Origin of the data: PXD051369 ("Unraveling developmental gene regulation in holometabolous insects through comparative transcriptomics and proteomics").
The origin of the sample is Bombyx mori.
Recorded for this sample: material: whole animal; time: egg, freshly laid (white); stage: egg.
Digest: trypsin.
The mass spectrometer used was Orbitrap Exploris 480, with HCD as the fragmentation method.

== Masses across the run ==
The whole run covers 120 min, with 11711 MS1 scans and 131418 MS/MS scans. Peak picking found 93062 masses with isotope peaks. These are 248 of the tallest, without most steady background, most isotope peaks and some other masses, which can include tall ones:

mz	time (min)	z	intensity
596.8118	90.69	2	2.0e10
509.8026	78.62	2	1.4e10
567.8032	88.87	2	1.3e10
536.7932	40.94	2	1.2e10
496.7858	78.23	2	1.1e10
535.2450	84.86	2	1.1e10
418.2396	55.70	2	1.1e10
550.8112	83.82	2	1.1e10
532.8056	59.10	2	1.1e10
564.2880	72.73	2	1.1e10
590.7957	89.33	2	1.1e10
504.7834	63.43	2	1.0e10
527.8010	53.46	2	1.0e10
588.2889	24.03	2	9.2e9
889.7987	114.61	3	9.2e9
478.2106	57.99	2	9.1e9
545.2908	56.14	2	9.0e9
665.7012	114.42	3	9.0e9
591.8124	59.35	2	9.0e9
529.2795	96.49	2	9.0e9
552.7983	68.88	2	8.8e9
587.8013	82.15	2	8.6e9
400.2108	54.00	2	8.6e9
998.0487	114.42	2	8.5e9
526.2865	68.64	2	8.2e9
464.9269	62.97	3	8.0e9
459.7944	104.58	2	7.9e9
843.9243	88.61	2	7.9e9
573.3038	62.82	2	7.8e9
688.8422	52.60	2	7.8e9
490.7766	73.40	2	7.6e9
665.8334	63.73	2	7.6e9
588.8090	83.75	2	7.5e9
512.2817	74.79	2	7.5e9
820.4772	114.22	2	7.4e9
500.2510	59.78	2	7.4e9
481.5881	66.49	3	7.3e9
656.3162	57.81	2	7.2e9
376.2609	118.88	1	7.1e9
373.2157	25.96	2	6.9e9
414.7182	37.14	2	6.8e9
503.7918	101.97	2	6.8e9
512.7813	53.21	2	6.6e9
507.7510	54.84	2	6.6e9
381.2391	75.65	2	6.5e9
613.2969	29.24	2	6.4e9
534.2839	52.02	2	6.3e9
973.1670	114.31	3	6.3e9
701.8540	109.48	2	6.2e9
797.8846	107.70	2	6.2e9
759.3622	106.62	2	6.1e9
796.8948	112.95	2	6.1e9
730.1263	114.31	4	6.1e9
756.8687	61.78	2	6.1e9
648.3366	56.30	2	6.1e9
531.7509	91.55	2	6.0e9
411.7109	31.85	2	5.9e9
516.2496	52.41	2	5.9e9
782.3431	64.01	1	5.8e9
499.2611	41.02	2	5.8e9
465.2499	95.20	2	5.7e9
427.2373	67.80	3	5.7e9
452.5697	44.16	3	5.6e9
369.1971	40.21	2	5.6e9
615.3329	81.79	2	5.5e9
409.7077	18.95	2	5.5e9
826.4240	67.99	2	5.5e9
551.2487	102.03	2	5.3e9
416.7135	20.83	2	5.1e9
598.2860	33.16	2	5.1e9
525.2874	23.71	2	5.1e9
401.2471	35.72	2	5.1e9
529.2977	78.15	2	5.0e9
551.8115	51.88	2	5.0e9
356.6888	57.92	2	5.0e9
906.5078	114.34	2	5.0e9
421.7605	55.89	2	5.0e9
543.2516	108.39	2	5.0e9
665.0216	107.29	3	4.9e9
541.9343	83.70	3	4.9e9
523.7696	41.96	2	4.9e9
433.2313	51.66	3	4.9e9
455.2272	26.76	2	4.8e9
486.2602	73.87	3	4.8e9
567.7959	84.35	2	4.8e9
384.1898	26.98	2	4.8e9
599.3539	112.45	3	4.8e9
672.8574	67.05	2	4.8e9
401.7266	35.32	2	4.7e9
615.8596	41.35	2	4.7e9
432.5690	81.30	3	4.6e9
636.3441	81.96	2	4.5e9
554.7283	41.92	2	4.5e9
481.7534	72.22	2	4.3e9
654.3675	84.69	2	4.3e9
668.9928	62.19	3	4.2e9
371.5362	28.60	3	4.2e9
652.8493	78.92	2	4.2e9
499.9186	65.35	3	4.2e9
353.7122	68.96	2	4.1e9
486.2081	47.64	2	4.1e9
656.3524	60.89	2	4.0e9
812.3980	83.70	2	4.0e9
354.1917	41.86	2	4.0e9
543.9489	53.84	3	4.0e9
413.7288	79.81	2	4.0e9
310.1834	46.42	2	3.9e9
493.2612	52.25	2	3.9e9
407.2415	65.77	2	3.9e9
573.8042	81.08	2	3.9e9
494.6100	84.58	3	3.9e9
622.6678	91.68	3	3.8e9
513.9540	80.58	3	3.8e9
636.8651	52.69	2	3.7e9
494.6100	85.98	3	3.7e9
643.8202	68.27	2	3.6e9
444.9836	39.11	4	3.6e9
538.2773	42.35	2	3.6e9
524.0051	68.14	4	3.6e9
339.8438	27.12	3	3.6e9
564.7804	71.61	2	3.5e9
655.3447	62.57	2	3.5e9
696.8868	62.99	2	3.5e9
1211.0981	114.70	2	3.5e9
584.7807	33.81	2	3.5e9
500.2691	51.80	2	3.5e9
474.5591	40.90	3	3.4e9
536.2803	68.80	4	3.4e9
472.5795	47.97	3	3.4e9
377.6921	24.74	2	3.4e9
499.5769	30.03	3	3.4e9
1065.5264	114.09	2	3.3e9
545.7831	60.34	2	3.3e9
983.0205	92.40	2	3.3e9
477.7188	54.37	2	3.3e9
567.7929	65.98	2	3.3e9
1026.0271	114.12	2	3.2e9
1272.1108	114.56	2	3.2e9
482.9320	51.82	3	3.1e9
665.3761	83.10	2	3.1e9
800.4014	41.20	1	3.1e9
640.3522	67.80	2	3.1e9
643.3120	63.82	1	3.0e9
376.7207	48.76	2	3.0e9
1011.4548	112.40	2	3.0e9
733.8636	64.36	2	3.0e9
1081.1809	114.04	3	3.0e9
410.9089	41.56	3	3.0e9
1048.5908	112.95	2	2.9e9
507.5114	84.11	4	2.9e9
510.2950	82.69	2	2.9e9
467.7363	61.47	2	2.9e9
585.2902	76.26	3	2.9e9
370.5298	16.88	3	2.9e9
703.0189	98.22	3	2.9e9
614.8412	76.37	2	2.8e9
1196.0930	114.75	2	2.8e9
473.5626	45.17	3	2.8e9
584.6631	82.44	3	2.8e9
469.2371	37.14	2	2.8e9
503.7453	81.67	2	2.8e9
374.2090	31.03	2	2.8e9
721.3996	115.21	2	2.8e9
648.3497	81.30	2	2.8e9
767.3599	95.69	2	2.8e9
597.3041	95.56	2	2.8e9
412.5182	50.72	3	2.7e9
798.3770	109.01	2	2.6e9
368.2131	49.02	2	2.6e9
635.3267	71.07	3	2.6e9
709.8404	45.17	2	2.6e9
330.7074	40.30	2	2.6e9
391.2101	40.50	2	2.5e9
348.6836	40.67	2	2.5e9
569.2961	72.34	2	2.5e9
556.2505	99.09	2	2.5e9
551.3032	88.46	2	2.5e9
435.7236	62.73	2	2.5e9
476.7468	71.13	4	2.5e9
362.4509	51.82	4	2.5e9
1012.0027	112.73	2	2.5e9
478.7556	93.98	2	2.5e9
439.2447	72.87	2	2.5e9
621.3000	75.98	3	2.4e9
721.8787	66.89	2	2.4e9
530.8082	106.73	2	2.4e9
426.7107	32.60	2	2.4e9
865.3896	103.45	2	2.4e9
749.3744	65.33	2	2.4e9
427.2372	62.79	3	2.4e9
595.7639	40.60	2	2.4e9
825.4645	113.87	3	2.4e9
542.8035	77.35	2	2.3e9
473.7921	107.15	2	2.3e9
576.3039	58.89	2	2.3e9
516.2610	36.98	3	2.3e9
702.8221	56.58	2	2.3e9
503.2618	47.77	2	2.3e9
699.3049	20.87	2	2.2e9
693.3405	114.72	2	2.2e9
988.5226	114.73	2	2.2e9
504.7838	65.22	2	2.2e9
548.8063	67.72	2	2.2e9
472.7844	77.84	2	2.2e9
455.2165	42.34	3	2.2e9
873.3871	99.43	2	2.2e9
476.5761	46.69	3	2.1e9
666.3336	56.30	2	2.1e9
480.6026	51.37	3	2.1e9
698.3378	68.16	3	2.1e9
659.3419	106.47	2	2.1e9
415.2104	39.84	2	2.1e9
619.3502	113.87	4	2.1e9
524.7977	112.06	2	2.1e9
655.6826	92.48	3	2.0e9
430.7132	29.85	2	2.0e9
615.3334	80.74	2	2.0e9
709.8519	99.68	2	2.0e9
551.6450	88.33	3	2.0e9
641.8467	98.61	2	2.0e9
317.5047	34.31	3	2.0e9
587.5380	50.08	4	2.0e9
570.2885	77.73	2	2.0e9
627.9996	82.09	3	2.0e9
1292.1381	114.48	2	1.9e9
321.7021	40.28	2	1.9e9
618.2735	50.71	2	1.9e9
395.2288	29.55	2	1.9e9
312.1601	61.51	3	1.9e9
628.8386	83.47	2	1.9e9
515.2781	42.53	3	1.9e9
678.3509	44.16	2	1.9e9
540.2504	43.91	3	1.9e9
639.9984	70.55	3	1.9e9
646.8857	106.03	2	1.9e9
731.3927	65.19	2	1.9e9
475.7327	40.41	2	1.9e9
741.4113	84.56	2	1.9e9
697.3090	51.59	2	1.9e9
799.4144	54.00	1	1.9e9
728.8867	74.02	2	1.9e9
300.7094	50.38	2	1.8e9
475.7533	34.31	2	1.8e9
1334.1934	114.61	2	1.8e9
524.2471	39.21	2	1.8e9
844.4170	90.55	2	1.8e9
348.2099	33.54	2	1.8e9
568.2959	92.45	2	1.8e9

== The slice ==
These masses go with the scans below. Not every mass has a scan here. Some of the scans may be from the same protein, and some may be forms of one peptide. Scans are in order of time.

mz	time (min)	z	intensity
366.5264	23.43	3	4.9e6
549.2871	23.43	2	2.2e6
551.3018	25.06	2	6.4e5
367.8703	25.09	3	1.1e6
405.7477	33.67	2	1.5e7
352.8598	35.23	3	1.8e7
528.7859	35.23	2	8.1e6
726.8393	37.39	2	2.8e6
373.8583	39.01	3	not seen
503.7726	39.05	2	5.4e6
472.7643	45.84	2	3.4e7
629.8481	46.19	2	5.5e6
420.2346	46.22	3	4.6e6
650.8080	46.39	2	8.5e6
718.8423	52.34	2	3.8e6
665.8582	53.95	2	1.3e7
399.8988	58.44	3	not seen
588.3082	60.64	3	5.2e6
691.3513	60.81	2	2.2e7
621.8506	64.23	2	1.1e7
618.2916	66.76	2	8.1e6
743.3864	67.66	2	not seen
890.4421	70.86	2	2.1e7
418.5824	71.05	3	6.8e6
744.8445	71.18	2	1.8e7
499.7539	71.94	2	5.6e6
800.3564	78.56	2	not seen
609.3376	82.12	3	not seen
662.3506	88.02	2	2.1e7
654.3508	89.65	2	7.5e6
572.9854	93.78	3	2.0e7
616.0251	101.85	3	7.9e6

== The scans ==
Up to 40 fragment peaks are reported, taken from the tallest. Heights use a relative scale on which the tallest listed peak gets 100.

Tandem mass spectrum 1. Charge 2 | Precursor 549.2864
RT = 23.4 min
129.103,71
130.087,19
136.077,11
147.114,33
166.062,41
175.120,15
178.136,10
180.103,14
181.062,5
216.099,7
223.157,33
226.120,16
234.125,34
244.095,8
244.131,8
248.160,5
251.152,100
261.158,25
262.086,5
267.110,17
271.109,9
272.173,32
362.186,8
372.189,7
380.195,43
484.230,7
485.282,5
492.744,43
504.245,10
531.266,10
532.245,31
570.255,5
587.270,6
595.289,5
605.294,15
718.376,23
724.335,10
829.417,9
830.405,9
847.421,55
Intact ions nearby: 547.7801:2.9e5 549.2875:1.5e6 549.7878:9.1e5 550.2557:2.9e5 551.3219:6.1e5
Hits:
- LHELTNENK: 99%
From: Hikeshi-like domain-containing protein (101741726, A0A8R1WL62)
Ion assignments: [(147.114, "y1"), (261.158, "y2"), (504.245, "y4"), (605.294, "y5"), (718.376, "y6"), (847.421, "y7"), (492.744, "y8(2+)"), (251.152, "b2"), (380.195, "b3"), (129.103, "y1-H2O"), (130.087, "y1-NH3"), (244.131, "y2-NH3"), (372.189, "y3-H2O"), (829.417, "y7-H2O"), (484.230, "y8-NH3(2+)"), (362.186, "b3-H2O"), (223.157, "a2"), (216.099, "int(TN)"), (244.095, "int(NE)"), (267.110, "int(HE)")]

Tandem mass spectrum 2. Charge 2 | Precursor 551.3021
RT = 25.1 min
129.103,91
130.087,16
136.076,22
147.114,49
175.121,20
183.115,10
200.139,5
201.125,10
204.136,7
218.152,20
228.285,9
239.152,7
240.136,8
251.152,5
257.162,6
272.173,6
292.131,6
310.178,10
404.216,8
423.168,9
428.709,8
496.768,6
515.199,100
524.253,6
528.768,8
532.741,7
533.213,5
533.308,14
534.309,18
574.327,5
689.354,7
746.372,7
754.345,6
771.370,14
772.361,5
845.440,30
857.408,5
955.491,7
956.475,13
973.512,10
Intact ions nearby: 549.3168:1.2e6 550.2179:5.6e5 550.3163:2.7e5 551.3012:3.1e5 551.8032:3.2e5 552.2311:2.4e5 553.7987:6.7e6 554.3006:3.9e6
Hits:
- KQGVDENIAK: 99%
From: Calnexin (A0A8R1WHT7)
Ion assignments: [(147.114, "y1"), (218.152, "y2"), (574.327, "y5"), (689.354, "y6"), (845.440, "y8"), (973.512, "y9"), (257.162, "b2"), (771.370, "b7"), (955.491, "b9"), (129.103, "y1-H2O"), (130.087, "y1-NH3"), (201.125, "y2-NH3"), (956.475, "y9-NH3"), (239.152, "b2-H2O"), (240.136, "b2-NH3"), (754.345, "b7-NH3")]

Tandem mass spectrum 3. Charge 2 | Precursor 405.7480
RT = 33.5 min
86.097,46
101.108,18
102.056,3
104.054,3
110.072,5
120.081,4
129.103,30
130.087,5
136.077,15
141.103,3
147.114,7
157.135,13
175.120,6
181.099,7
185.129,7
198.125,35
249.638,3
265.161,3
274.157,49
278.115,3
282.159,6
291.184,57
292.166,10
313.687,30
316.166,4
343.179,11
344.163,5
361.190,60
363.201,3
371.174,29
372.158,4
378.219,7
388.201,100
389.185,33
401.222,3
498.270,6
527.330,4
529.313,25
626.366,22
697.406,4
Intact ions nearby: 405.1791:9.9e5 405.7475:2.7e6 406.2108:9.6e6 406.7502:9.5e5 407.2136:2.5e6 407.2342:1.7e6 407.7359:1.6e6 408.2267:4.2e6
Hits: none found

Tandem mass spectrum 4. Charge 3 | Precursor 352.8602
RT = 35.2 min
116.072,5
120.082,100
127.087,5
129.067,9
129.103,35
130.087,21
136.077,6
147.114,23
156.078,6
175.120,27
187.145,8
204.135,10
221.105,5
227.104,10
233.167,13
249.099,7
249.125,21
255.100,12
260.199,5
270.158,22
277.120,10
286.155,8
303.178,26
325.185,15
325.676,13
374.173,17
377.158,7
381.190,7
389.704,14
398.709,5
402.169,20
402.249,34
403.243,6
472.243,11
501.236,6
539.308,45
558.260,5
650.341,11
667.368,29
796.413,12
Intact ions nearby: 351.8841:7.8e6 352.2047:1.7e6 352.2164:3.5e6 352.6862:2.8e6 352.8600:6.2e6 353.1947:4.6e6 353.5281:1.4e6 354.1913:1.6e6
Hits:
- LFEQHVQR: 99%
From: E2 NEDD8-conjugating enzyme (692934, Q2F5S2)
Ion assignments: [(175.120, "y1"), (303.178, "y2"), (402.249, "y3"), (539.308, "y4"), (270.158, "y4(2+)"), (667.368, "y5"), (796.413, "y6"), (398.709, "y6(2+)"), (472.243, "y7(2+)"), (286.155, "y2-NH3"), (650.341, "y5-NH3"), (325.676, "y5-NH3(2+)"), (389.704, "y6-H2O(2+)"), (501.236, "b4-NH3"), (233.167, "a2"), (249.125, "int(FE-CO)"), (277.120, "int(FE)"), (120.082, "imm. F")]

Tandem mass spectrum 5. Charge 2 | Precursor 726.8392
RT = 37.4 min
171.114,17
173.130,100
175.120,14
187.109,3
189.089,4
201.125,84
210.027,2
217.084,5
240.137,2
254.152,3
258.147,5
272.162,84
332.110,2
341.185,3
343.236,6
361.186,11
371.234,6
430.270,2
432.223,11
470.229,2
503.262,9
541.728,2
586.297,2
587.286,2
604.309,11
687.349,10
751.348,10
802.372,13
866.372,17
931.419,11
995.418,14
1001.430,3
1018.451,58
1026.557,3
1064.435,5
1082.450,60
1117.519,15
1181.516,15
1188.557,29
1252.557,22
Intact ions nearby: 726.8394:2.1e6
Hits:
- TVAVSEDM(ox)TAAGER: 99%
From: Pyruvate carboxylase (A0A8R1WHX8)
Ion assignments: [(175.120, "y1"), (361.186, "y3"), (432.223, "y4"), (503.262, "y5"), (604.309, "y6"), (751.348, "y7"), (866.372, "y8"), (995.418, "y9"), (1082.450, "y10"), (541.728, "y10(2+)"), (1181.516, "y11"), (1252.557, "y12"), (201.125, "b2"), (272.162, "b3"), (371.234, "b4"), (586.297, "y6-H2O"), (587.286, "y6-NH3"), (687.349, "y7-CH4SO"), (802.372, "y8-CH4SO"), (931.419, "y9-CH4SO"), (1018.451, "y10-CH4SO"), (1064.435, "y10-H2O"), (1117.519, "y11-CH4SO"), (1188.557, "y12-CH4SO"), (254.152, "b3-H2O"), (173.130, "a2"), (343.236, "a4"), (171.114, "int(VA)"), (187.109, "int(VS)"), (189.089, "int(SE-CO)"), (217.084, "int(SE)"), (240.137, "int(AVS-H2O)"), (258.147, "int(AVS)"), (332.110, "int(SED)")]

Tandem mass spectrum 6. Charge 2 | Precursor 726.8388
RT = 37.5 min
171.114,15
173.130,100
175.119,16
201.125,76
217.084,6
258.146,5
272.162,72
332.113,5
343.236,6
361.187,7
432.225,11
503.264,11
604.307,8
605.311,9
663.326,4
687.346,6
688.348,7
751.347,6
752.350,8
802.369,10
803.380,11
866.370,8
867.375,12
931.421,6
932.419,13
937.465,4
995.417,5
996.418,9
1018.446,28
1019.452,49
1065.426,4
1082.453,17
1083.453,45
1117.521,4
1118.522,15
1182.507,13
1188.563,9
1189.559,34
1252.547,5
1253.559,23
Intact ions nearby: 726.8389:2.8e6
Same precursor as scan 5 and at about the same time. Shared peaks include scan 5's y4, y5, y6, y7, y8, y9, y10 and y12.
Hits:
- TVAVSEDM(ox)TAAGER: 99%
From: Pyruvate carboxylase (A0A8R1WHX8)
Ion assignments: [(175.119, "y1"), (361.187, "y3"), (432.225, "y4"), (503.264, "y5"), (604.307, "y6"), (751.347, "y7"), (866.370, "y8"), (995.417, "y9"), (1082.453, "y10"), (1252.547, "y12"), (201.125, "b2"), (272.162, "b3"), (687.346, "y7-CH4SO"), (802.369, "y8-CH4SO"), (931.421, "y9-CH4SO"), (1018.446, "y10-CH4SO"), (1065.426, "y10-NH3"), (1117.521, "y11-CH4SO"), (1188.563, "y12-CH4SO"), (932.419, "b9-H2O"), (173.130, "a2"), (171.114, "int(VA)"), (217.084, "int(SE)"), (258.146, "int(AVS)"), (332.113, "int(SED)")]

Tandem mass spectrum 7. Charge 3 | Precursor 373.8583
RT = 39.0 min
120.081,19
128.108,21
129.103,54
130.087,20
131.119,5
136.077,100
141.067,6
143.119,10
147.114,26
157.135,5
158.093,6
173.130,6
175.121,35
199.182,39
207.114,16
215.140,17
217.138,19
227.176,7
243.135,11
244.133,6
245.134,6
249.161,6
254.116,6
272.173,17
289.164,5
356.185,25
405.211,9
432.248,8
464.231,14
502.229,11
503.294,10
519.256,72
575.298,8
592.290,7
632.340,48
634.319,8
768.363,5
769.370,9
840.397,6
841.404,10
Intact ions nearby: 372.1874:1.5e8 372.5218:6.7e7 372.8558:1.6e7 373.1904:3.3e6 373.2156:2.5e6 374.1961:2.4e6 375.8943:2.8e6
Hits: no confident match

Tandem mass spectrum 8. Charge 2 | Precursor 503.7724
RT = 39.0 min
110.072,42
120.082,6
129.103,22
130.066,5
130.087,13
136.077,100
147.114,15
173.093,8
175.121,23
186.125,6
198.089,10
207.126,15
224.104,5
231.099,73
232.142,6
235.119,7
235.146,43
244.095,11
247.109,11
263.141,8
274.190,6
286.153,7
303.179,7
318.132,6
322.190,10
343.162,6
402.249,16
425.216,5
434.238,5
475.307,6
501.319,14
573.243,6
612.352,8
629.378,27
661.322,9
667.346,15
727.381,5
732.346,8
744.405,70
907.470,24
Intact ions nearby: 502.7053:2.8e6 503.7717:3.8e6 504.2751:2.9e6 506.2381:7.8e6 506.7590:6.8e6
Hits:
- VYDQVVQR: 99%
From: Guanine deaminase (A0A8R2APH5)
Ion assignments: [(175.121, "y1"), (303.179, "y2"), (402.249, "y3"), (501.319, "y4"), (629.378, "y5"), (744.405, "y6"), (907.470, "y7"), (263.141, "b2"), (286.153, "y2-NH3"), (612.352, "y5-NH3"), (727.381, "y6-NH3"), (235.146, "a2"), (244.095, "int(DQ)"), (343.162, "int(DQV)"), (136.077, "imm. Y")]

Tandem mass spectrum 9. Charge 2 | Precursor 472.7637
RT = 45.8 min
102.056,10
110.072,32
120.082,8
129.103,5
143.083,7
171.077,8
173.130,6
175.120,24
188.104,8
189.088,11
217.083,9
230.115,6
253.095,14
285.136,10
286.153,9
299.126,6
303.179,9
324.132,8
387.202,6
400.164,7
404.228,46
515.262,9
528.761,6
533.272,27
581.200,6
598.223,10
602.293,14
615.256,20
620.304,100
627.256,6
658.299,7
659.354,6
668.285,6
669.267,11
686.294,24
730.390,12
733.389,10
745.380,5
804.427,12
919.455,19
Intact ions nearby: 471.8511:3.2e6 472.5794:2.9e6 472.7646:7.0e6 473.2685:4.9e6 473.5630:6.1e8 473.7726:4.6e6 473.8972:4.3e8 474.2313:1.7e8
Hits:
- LTAADINAR: 90%
From: Pyruvate carboxylase (A0A8R1WHX8)
Ion assignments: [(175.120, "y1"), (659.354, "y6"), (730.390, "y7")]
Another precursor seems to contribute: NTFHDAISETQR, charge 3, m/z 473.56; its peaks: y2 303.179, y3 404.228, y4 533.272, b5 615.256, y5 620.304, b6 686.294, y7 804.427

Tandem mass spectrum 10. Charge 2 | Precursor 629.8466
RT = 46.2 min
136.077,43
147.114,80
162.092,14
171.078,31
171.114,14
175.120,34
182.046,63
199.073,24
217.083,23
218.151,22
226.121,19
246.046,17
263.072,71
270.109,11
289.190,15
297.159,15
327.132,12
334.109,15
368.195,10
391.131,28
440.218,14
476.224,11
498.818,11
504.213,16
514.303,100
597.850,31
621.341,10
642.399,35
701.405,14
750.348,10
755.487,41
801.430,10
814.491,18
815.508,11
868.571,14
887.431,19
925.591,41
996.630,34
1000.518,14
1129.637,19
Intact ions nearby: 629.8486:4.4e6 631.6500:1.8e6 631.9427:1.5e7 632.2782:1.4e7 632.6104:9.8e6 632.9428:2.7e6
Hits:
- DM(ox)AGLLKPQAAK: 99%
From: Pyruvate carboxylase (A0A8R1WHX8)
Ion assignments: [(147.114, "y1"), (218.151, "y2"), (289.190, "y3"), (514.303, "y5"), (642.399, "y6"), (755.487, "y7"), (868.571, "y8"), (925.591, "y9"), (996.630, "y10"), (498.818, "y10(2+)"), (263.072, "b2"), (334.109, "b3"), (391.131, "b4"), (504.213, "b5"), (199.073, "b2-CH4SO"), (270.109, "b3-CH4SO"), (327.132, "b4-CH4SO"), (440.218, "b5-CH4SO"), (476.224, "a5"), (597.850, "prec-CH4SO(2+)"), (621.341, "prec-NH3(2+)"), (171.114, "int(GL)"), (226.121, "int(PQ)"), (297.159, "int(PQA)"), (368.195, "int(PQAA)")]

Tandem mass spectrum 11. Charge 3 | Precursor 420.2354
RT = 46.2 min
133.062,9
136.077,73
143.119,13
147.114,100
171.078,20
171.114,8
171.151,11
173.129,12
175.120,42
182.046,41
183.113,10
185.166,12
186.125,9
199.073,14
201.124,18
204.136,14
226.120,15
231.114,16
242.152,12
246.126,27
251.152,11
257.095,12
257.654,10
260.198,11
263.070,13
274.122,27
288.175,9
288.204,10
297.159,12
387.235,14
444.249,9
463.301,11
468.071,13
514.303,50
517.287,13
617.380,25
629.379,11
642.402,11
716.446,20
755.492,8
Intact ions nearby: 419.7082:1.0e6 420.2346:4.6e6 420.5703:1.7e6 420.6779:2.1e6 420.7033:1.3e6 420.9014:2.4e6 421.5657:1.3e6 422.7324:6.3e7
Same neutral mass as scan 10, in a different charge state and at about the same time. Recurring here: that scan's b2, y1, y5, y6 and y7.
Hits:
- DM(ox)AGLLKPQAAK: 99%
From: Pyruvate carboxylase (A0A8R1WHX8)
Ion assignments: [(147.114, "y1"), (514.303, "y5"), (257.654, "y5(2+)"), (642.402, "y6"), (755.492, "y7"), (463.301, "y9(2+)"), (263.070, "b2"), (201.124, "y2-NH3"), (199.073, "b2-CH4SO"), (242.152, "int(AGL)"), (297.159, "int(PQA)")]

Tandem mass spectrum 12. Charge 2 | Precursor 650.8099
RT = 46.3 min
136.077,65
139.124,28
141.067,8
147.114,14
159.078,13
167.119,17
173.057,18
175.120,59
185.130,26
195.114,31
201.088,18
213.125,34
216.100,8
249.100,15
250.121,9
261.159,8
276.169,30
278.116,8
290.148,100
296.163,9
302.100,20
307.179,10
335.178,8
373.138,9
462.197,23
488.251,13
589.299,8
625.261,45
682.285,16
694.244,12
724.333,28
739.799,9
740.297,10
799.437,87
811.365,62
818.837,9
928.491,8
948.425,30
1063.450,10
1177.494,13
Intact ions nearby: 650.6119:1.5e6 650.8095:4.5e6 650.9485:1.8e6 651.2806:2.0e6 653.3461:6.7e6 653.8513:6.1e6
Hits:
- GDEAEPLTPDTR: 99%
From: Uncharacterized protein (A0A8R1WLM5)
Ion assignments: [(175.120, "y1"), (276.169, "y2"), (488.251, "y4"), (589.299, "y5"), (799.437, "y7"), (173.057, "b2"), (302.100, "b3"), (373.138, "b4")]

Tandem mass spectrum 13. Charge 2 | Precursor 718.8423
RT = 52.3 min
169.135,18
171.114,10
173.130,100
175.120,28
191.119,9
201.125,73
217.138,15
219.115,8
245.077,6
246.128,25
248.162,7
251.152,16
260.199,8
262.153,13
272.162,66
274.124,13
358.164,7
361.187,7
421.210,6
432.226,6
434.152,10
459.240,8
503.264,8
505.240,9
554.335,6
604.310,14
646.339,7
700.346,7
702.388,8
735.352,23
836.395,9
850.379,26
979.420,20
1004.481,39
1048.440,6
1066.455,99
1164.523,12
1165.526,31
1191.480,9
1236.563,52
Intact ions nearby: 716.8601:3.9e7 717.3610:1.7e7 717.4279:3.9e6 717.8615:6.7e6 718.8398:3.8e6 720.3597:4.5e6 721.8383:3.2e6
Relative to scan 6, the neutral mass is about 15.99 Da lighter. Recurring here: scan 6's b2, b3, y1, y3, y4, y5 and y6. Shifted by that mass: that scan's y7 to 735.352, y8 to 850.379, y9 to 979.420, y10 to 1066.455, y12 to 1236.563.
Hits:
- TVAVSEDMTAAGER: 99%
From: Pyruvate carboxylase (A0A8R1WHX8)
Ion assignments: [(175.120, "y1"), (361.187, "y3"), (432.226, "y4"), (503.264, "y5"), (604.310, "y6"), (735.352, "y7"), (850.379, "y8"), (979.420, "y9"), (1066.455, "y10"), (1165.526, "y11"), (1236.563, "y12"), (201.125, "b2"), (272.162, "b3"), (1048.440, "y10-H2O"), (173.130, "a2"), (171.114, "int(VA)"), (245.077, "int(ED)")]

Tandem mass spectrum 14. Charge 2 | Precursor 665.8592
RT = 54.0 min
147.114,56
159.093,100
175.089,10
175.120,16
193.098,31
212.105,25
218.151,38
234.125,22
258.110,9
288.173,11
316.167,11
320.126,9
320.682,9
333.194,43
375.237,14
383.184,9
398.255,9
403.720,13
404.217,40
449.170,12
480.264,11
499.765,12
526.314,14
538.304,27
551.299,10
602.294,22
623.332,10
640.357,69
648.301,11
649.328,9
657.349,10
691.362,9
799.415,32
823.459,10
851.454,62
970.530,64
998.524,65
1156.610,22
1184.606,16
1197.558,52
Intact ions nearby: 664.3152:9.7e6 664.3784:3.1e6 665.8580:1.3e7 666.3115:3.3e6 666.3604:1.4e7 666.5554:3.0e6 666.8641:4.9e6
Hits:
- RLQQNPNFWK: 99%
From: Hikeshi-like domain-containing protein (101741726, A0A8R1WL62)
Ion assignments: [(147.114, "y1"), (333.194, "y2"), (480.264, "y3"), (691.362, "y5"), (398.255, "b3"), (526.314, "b4"), (640.357, "b5"), (320.682, "b5(2+)"), (851.454, "b7"), (998.524, "b8"), (499.765, "b8(2+)"), (1184.606, "b9"), (316.167, "y2-NH3"), (623.332, "b5-NH3"), (823.459, "a7"), (970.530, "a8"), (1156.610, "a9"), (657.349, "prec-NH3(2+)"), (212.105, "int(NP)"), (159.093, "imm. W")]

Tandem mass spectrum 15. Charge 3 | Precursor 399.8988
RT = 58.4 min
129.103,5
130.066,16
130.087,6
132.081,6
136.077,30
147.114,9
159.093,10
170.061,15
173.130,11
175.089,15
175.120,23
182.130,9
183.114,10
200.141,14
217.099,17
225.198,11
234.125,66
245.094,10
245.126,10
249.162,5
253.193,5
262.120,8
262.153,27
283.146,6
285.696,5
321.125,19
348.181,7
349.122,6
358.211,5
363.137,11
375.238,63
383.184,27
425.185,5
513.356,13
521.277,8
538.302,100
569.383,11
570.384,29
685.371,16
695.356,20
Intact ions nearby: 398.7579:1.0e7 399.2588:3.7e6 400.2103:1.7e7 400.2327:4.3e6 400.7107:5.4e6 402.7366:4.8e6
Hits:
- WEIQQPIRK: 90%
From: Calnexin (A0A8R1WHT7)
Ion assignments: [(147.114, "y1"), (513.356, "y4"), (129.103, "y1-H2O"), (130.087, "y1-NH3"), (200.141, "y3-NH3(2+)"), (159.093, "imm. W")]

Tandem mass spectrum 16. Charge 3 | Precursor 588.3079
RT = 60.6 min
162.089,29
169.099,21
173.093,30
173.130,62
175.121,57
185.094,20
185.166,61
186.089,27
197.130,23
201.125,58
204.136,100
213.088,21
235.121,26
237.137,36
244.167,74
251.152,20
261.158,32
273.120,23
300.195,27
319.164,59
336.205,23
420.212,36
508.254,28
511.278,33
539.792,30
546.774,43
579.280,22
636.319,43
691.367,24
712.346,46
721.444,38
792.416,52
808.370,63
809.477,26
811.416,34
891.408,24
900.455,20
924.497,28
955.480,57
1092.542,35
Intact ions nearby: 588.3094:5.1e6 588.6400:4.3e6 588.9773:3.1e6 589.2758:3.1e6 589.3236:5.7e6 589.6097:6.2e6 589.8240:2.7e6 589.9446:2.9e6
Hits:
- SGQTVVVHYTGTLTN(deam)GK: 99%
From: peptidylprolyl isomerase (732917, Q1HQ55)
Ion assignments: [(204.136, "y2"), (319.164, "y3"), (420.212, "y4"), (691.367, "y7"), (792.416, "y8"), (955.480, "y9"), (1092.542, "y10"), (546.774, "y10(2+)"), (273.120, "b3"), (300.195, "int(TVV)"), (336.205, "int(VVH)")]

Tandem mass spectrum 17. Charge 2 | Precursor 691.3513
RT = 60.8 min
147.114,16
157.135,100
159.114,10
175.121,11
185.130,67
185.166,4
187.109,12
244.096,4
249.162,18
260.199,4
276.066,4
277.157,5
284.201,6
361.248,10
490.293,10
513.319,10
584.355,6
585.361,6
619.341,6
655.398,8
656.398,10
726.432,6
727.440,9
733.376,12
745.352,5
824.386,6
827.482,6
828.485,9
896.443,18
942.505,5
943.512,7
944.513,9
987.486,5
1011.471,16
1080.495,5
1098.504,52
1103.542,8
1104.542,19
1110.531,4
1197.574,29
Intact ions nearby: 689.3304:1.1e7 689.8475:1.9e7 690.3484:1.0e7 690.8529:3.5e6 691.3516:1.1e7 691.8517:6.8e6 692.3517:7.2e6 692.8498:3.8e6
Hits:
- AIVSDYNEETLK: 99%
From: Uncharacterized protein (A0A8R1WLM5)
Ion assignments: [(147.114, "y1"), (260.199, "y2"), (361.248, "y3"), (490.293, "y4"), (733.376, "y6"), (896.443, "y7"), (1011.471, "y8"), (1098.504, "y9"), (1197.574, "y10"), (185.130, "b2"), (284.201, "b3"), (1080.495, "y9-H2O"), (745.352, "b7-H2O"), (157.135, "a2"), (159.114, "int(VS-CO)"), (187.109, "int(VS)"), (244.096, "int(NE)")]

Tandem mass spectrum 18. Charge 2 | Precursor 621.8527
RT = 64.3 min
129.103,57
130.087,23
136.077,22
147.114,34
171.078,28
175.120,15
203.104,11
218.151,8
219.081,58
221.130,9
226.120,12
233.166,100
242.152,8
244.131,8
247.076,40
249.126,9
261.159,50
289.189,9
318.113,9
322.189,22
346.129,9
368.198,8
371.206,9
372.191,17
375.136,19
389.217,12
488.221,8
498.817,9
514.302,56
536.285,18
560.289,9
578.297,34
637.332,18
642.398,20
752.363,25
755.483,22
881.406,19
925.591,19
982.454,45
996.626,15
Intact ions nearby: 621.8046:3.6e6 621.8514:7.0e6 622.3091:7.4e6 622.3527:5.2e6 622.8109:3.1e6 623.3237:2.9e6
Relative to scan 10, the neutral mass is about 15.99 Da lighter. The peaks in common include that scan's y2, y3, y5, y6, y7, y9, y10 and y10(2+). Moved by the same mass: that scan's b2 to 247.076, b3 to 318.113, b4 to 375.136, b5 to 488.221.
Hits:
- DMAGLLKPQAAK: 99%
From: Pyruvate carboxylase (A0A8R1WHX8)
Ion assignments: [(147.114, "y1"), (218.151, "y2"), (289.189, "y3"), (514.302, "y5"), (642.398, "y6"), (755.483, "y7"), (925.591, "y9"), (996.626, "y10"), (498.817, "y10(2+)"), (247.076, "b2"), (318.113, "b3"), (375.136, "b4"), (488.221, "b5"), (129.103, "y1-H2O"), (130.087, "y1-NH3"), (219.081, "a2"), (242.152, "int(AGL)"), (368.198, "int(PQAA)")]
Another precursor seems to contribute: LFTEDTFQNK, charge 2, m/z 621.81; its peaks: b2 261.159, y3 389.217, y4 536.285, y5 637.332, y6 752.363, y7 881.406, b8 982.454

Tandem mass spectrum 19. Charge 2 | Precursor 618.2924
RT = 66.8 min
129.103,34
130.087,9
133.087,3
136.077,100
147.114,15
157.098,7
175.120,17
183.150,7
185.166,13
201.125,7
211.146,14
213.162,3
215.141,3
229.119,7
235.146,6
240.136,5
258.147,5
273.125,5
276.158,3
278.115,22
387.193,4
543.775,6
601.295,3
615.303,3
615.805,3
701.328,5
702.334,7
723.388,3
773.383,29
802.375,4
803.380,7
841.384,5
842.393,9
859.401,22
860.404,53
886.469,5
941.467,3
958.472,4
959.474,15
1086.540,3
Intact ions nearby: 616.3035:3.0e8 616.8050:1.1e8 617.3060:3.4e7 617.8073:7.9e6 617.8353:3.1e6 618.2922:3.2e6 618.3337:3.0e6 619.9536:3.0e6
Hits:
- GGYVGTSYFER: 99%
From: E2 NEDD8-conjugating enzyme (692934, Q2F5S2)
Ion assignments: [(175.120, "y1"), (701.328, "y5"), (802.375, "y6"), (859.401, "y7"), (958.472, "y8"), (278.115, "b3"), (841.384, "y7-H2O"), (240.136, "int(VGT-H2O)"), (258.147, "int(VGT)"), (136.077, "imm. Y")]

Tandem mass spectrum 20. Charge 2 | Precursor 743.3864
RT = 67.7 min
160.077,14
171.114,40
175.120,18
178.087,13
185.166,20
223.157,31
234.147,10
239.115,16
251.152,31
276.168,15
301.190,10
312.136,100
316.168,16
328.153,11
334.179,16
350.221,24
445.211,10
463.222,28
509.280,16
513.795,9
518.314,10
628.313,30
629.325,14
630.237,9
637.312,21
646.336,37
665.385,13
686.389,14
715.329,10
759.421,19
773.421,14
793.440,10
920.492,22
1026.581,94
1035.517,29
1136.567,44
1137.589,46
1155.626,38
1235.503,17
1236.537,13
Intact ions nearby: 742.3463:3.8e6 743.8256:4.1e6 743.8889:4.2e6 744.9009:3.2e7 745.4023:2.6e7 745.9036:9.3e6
Hits:
- LVHTDFSPIAETR: 90%
From: Hikeshi-like domain-containing protein (101741726, A0A8R1WL62)
Ion assignments: [(175.120, "y1"), (276.168, "y2"), (686.389, "y6"), (773.421, "y7"), (920.492, "y8"), (1035.517, "y9"), (1136.567, "y10"), (637.312, "y11(2+)"), (350.221, "b3"), (628.313, "y11-H2O(2+)"), (185.166, "a2")]

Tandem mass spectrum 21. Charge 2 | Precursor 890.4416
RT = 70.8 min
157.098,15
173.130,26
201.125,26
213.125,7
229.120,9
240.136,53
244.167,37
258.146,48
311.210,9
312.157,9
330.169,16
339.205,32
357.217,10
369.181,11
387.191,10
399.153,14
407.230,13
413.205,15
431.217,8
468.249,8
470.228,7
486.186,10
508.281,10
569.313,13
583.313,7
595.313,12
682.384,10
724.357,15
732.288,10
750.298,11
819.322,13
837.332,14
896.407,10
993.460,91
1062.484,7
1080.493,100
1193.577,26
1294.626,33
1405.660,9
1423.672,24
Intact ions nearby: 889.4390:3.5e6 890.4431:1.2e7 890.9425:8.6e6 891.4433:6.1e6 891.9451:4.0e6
Hits:
- GVTVETISPGDESTYPK: 99%
From: peptidylprolyl isomerase (732917, Q1HQ55)
Ion assignments: [(244.167, "y2"), (407.230, "y3"), (508.281, "y4"), (595.313, "y5"), (724.357, "y6"), (896.407, "y8"), (993.460, "y9"), (1080.493, "y10"), (1193.577, "y11"), (1294.626, "y12"), (1423.672, "y13"), (157.098, "b2"), (258.146, "b3"), (357.217, "b4"), (1062.484, "y10-H2O"), (1405.660, "y13-H2O"), (240.136, "b3-H2O"), (339.205, "b4-H2O"), (468.249, "b5-H2O"), (682.384, "b7-H2O"), (173.130, "int(VT-CO)"), (201.125, "int(VT)"), (229.120, "int(VE)"), (312.157, "int(TVE-H2O)"), (330.169, "int(TVE)"), (399.153, "int(PGDE)"), (431.217, "int(TVET)"), (486.186, "int(PGDES)")]

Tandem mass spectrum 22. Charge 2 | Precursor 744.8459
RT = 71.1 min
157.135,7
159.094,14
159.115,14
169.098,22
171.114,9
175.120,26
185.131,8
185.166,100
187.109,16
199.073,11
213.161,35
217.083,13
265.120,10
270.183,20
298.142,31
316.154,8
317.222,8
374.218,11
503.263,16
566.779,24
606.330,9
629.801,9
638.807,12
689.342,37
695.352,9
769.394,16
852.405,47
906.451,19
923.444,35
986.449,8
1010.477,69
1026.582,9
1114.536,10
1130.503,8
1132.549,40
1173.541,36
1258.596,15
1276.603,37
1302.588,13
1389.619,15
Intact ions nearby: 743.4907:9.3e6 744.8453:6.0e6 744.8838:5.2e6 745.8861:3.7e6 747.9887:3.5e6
Hits:
- VSEYSAYWEQAR: 99%
From: Pyruvate carboxylase (A0A8R1WHX8)
Ion assignments: [(175.120, "y1"), (374.218, "y3"), (503.263, "y4"), (689.342, "y5"), (852.405, "y6"), (923.444, "y7"), (1010.477, "y8"), (1173.541, "y9"), (1302.588, "y10"), (1389.619, "y11"), (187.109, "b2"), (316.154, "b3"), (169.098, "b2-H2O"), (298.142, "b3-H2O"), (159.115, "a2"), (199.073, "int(SE-H2O)"), (217.083, "int(SE)"), (159.094, "imm. W")]

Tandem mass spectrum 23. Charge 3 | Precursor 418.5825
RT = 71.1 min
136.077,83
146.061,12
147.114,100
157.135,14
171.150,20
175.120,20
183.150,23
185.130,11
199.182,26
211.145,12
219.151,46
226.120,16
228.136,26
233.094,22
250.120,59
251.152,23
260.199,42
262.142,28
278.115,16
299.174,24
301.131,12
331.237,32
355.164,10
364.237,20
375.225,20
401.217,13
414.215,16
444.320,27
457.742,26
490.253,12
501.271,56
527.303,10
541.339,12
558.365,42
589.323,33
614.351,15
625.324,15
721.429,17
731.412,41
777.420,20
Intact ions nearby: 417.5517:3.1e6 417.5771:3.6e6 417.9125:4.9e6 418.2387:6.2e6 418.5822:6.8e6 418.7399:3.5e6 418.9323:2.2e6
Hits:
- ILLHYLPQEK: 99%
From: TBC1 domain family member 13 (A0A8R1WHY0)
Ion assignments: [(147.114, "y1"), (501.271, "y4"), (614.351, "y5"), (777.420, "y6"), (457.742, "y7(2+)"), (199.182, "a2"), (355.164, "int(PQE)"), (364.237, "int(LLH)"), (414.215, "int(LHY)"), (527.303, "int(LLHY)"), (136.077, "imm. Y")]
Another precursor seems to contribute: NYNLALK, charge 2, m/z 418.24; its peaks: y2 260.199, b2 278.115, y3 331.237, y4 444.320, y5 558.365, y6 721.429

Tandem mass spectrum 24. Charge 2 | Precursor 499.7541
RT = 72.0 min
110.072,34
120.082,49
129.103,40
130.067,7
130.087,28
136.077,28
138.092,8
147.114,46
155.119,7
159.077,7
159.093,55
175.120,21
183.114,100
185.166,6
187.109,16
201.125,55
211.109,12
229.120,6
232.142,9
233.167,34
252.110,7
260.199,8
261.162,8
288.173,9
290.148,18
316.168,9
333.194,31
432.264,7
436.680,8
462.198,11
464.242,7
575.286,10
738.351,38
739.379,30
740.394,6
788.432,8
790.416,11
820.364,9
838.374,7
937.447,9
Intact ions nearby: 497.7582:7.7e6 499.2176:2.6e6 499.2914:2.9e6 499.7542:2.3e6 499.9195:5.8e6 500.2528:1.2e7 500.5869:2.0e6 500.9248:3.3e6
Hits:
- FIYLGDDR: 98%
From: Guanine deaminase (A0A8R2APH5)
Ion assignments: [(175.120, "y1"), (290.148, "y2"), (462.198, "y4"), (575.286, "y5"), (738.351, "y6"), (261.162, "b2"), (233.167, "a2"), (120.082, "imm. F"), (136.077, "imm. Y")]

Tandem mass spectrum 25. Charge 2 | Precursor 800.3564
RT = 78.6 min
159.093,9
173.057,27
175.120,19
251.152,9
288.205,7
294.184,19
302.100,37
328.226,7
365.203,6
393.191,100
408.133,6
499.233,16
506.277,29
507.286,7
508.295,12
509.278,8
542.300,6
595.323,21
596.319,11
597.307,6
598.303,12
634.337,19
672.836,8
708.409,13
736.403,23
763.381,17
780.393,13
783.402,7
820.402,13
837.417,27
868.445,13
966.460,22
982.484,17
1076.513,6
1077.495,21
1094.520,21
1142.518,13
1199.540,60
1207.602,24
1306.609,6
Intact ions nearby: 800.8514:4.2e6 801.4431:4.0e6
Hits:
- GDEVGC(cam)NC(cam)LSGYLR: 99%
From: EGF-like domain-containing protein (A0A8R2QUI5)
Ion assignments: [(175.120, "y1"), (288.205, "y2"), (508.295, "y4"), (595.323, "y5"), (708.409, "y6"), (868.445, "y7"), (982.484, "y8"), (1142.518, "y9"), (1199.540, "y10"), (173.057, "b2"), (302.100, "b3")]

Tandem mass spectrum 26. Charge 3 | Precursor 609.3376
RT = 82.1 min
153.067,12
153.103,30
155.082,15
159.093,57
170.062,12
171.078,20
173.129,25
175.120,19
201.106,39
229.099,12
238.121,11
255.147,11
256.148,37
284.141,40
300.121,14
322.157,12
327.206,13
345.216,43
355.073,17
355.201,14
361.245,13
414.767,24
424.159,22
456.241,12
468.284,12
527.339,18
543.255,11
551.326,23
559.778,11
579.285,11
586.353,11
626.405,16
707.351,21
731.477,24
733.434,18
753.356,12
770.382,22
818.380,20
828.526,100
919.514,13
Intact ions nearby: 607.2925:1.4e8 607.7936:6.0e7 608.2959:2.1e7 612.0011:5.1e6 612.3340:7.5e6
Hits:
- GDKNQVGAPMPGTVLTIK: 90%
From: Pyruvate carboxylase (A0A8R1WHX8)
Ion assignments: [(361.245, "y3"), (731.477, "y7"), (828.526, "y8"), (414.767, "y8(2+)"), (543.255, "b5"), (770.382, "b8"), (753.356, "b8-NH3"), (355.201, "int(PGTV)"), (468.284, "int(PGTVL)")]

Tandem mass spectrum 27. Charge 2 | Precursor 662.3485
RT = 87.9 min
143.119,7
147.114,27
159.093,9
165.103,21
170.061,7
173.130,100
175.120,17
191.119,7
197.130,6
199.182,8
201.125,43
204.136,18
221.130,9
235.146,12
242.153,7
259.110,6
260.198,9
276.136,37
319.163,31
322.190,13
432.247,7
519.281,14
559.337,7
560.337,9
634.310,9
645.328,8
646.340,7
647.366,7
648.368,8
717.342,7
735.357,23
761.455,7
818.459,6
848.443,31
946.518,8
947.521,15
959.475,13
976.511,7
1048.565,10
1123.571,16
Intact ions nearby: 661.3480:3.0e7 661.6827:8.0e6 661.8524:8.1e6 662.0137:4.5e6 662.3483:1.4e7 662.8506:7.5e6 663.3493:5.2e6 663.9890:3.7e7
Hits:
- TVFQLTDSLN(deam)GK: 99%
From: Uncharacterized protein (A0A8R1WLM5)
Ion assignments: [(147.114, "y1"), (204.136, "y2"), (319.163, "y3"), (432.247, "y4"), (519.281, "y5"), (634.310, "y6"), (735.357, "y7"), (848.443, "y8"), (1123.571, "y10"), (201.125, "b2"), (717.342, "y7-H2O"), (959.475, "y9-NH3"), (173.130, "a2"), (242.153, "int(QL)"), (276.136, "int(FQ)")]

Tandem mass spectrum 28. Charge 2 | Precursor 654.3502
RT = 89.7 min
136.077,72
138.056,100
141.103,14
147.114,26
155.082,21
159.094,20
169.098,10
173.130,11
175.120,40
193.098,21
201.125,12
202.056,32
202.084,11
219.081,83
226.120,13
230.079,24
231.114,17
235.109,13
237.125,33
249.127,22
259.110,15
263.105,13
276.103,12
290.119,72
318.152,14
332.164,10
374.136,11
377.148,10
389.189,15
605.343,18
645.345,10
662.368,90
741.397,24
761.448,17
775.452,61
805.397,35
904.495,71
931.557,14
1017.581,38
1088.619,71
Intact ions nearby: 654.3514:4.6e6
Hits:
- AM(ox)ALELGPYGIR via the M+1 peak: 90%
From: Ketoreductase domain-containing protein (A0A8R1WJE0)
Ion assignments: [(175.120, "y1"), (605.343, "y5"), (662.368, "y6"), (775.452, "y7"), (904.495, "y8"), (1017.581, "y9"), (1088.619, "y10"), (219.081, "b2"), (290.119, "b3"), (645.345, "y6-NH3"), (155.082, "b2-CH4SO"), (226.120, "b3-CH4SO"), (332.164, "int(M(ox)AL)"), (136.077, "imm. Y")]

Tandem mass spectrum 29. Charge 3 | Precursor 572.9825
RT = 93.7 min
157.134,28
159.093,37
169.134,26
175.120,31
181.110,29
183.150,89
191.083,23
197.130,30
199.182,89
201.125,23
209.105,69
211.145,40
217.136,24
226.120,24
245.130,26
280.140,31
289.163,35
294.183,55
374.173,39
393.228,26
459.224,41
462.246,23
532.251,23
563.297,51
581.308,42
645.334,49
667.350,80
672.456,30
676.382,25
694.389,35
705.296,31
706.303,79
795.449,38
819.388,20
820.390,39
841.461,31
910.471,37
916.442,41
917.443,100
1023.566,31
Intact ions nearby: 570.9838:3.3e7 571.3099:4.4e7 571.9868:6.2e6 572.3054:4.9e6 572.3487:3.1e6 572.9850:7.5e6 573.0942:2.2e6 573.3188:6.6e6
Hits:
- HAAISTLLDKPFEFK: 90%
From: Calnexin (A0A8R1WHT7)
Ion assignments: [(294.183, "y2"), (667.350, "y5"), (795.449, "y6"), (910.471, "y7"), (1023.566, "y8"), (209.105, "b2"), (280.140, "b3"), (393.228, "b4"), (581.308, "b6"), (694.389, "b7"), (462.246, "b5-H2O"), (563.297, "b6-H2O"), (676.382, "b7-H2O"), (181.110, "a2"), (374.173, "int(PFE)")]

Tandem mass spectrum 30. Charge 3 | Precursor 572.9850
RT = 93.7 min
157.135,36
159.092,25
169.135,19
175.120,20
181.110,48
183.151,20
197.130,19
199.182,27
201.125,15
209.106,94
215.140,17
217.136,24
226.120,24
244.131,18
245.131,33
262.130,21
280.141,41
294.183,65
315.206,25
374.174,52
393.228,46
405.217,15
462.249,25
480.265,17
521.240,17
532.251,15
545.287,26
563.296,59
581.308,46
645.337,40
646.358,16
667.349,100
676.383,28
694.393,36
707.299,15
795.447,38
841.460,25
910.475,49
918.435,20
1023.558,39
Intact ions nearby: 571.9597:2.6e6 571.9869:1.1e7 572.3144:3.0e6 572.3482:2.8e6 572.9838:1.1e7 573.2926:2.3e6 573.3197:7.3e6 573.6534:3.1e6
The same precursor as scan 29 and at about the same time. The peaks in common include scan 29's b4, b6, b7, y2, y5, y6, y7 and y8.
Hits:
- HAAISTLLDKPFEFK: 99%
From: Calnexin (A0A8R1WHT7)
Ion assignments: [(294.183, "y2"), (667.349, "y5"), (795.447, "y6"), (910.475, "y7"), (1023.558, "y8"), (209.106, "b2"), (280.141, "b3"), (393.228, "b4"), (480.265, "b5"), (581.308, "b6"), (694.393, "b7"), (405.217, "y3-H2O"), (262.130, "b3-H2O"), (462.249, "b5-H2O"), (563.296, "b6-H2O"), (676.383, "b7-H2O"), (181.110, "a2"), (197.130, "int(TL-H2O)"), (201.125, "int(IS)"), (215.140, "int(TL)"), (217.136, "int(PF-CO)"), (244.131, "int(DK)"), (245.131, "int(PF)"), (374.174, "int(PFE)"), (521.240, "int(PFEF)")]

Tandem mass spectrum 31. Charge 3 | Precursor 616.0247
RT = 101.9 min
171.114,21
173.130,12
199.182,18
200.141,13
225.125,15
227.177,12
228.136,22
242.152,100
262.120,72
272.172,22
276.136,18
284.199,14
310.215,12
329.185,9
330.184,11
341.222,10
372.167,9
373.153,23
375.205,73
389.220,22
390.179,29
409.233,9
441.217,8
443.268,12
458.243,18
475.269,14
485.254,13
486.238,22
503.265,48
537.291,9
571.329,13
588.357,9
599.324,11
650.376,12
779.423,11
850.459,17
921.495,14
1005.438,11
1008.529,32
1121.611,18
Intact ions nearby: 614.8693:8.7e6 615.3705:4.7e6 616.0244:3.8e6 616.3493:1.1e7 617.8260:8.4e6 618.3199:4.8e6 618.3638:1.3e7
Hits:
- TEVQVVAVKKILEDM(ox)K: 20%
- LELQKLIEPAH(cam)ELQK: 10%
The fragments do not clearly separate these candidates.
Ion assignments for the first candidate: [(850.459, "b15(2+)"), (276.136, "y2-H2O")]

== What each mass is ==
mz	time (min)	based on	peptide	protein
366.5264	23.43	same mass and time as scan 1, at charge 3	LHELTNENK	Hikeshi-like domain-containing protein (A0A8R1WL62)
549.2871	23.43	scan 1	LHELTNENK	Hikeshi-like domain-containing protein (A0A8R1WL62)
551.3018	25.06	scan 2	KQGVDENIAK	Calnexin (A0A8R1WHT7)
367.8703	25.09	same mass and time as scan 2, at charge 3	KQGVDENIAK	Calnexin (A0A8R1WHT7)
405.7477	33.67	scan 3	unassigned	-
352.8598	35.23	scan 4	LFEQHVQR	E2 NEDD8-conjugating enzyme (Q2F5S2)
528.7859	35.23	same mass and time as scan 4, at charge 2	LFEQHVQR	E2 NEDD8-conjugating enzyme (Q2F5S2)
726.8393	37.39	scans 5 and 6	TVAVSEDM(ox)TAAGER	Pyruvate carboxylase (A0A8R1WHX8)
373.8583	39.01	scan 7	unassigned	-
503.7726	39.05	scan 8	VYDQVVQR	Guanine deaminase (A0A8R2APH5)
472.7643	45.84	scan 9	LTAADINAR	Pyruvate carboxylase (A0A8R1WHX8)
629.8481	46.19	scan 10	DM(ox)AGLLKPQAAK	Pyruvate carboxylase (A0A8R1WHX8)
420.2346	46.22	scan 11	DM(ox)AGLLKPQAAK	Pyruvate carboxylase (A0A8R1WHX8)
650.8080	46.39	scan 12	GDEAEPLTPDTR	Uncharacterized protein (A0A8R1WLM5)
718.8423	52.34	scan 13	TVAVSEDMTAAGER	Pyruvate carboxylase (A0A8R1WHX8)
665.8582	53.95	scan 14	RLQQNPNFWK	Hikeshi-like domain-containing protein (A0A8R1WL62)
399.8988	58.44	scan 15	WEIQQPIRK	Calnexin (A0A8R1WHT7)
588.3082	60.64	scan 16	SGQTVVVHYTGTLTN(deam)GK	peptidylprolyl isomerase (Q1HQ55)
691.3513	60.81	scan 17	AIVSDYNEETLK	Uncharacterized protein (A0A8R1WLM5)
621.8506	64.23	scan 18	DMAGLLKPQAAK	Pyruvate carboxylase (A0A8R1WHX8)
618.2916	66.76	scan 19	GGYVGTSYFER	E2 NEDD8-conjugating enzyme (Q2F5S2)
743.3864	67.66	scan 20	LVHTDFSPIAETR	Hikeshi-like domain-containing protein (A0A8R1WL62)
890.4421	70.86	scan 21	GVTVETISPGDESTYPK	peptidylprolyl isomerase (Q1HQ55)
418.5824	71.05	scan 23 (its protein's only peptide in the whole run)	ILLHYLPQEK	TBC1 domain family member 13 (A0A8R1WHY0) (rests on one peptide)
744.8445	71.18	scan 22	VSEYSAYWEQAR	Pyruvate carboxylase (A0A8R1WHX8)
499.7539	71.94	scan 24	FIYLGDDR	Guanine deaminase (A0A8R2APH5)
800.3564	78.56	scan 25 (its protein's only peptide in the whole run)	GDEVGC(cam)NC(cam)LSGYLR	EGF-like domain-containing protein (A0A8R2QUI5) (rests on one peptide)
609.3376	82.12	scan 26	GDKNQVGAPMPGTVLTIK	Pyruvate carboxylase (A0A8R1WHX8)
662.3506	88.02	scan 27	TVFQLTDSLN(deam)GK	Uncharacterized protein (A0A8R1WLM5)
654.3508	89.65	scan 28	AM(ox)ALELGPYGIR via the M+1 peak	Ketoreductase domain-containing protein (A0A8R1WJE0)
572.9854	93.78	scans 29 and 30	HAAISTLLDKPFEFK	Calnexin (A0A8R1WHT7)
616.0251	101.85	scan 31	TEVQVVAVKKILEDM(ox)K (only a guess)	-

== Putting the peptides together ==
- Scans 1, 14 and 20: 3 peptides of Hikeshi-like domain-containing protein (101741726, A0A8R1WL62). These scans cover residues 13-25, 93-101 and 191-200 of its 201 residues.
- Scans 2, 15, 29 and 30: 3 peptides of Calnexin (A0A8R1WHT7). These scans cover residues 78-87, 92-100 and 116-130 of its 575 residues.
- Scans 4 and 19: 2 peptides of E2 NEDD8-conjugating enzyme (692934, Q2F5S2). These scans cover residues 159-166 and 170-180 of its 183 residues.
- Scans 5, 6, 9, 10, 11, 13, 18, 22 and 26: 5 peptides of Pyruvate carboxylase (A0A8R1WHX8). These scans cover residues 763-774, 852-863, 947-955, 1082-1095 and 1128-1145 of its 1199 residues.
- Scans 8 and 24: 2 peptides of Guanine deaminase (A0A8R2APH5). These scans cover residues 115-122 and 422-429 of its 444 residues.
- Scans 12, 17 and 27: 3 peptides of Uncharacterized protein (A0A8R1WLM5). These scans cover residues 41-52, 110-121 and 490-501 of its 506 residues.
- Scans 16 and 21: 2 peptides of peptidylprolyl isomerase (732917, Q1HQ55). These scans cover residues 2-35 of its 108 residues.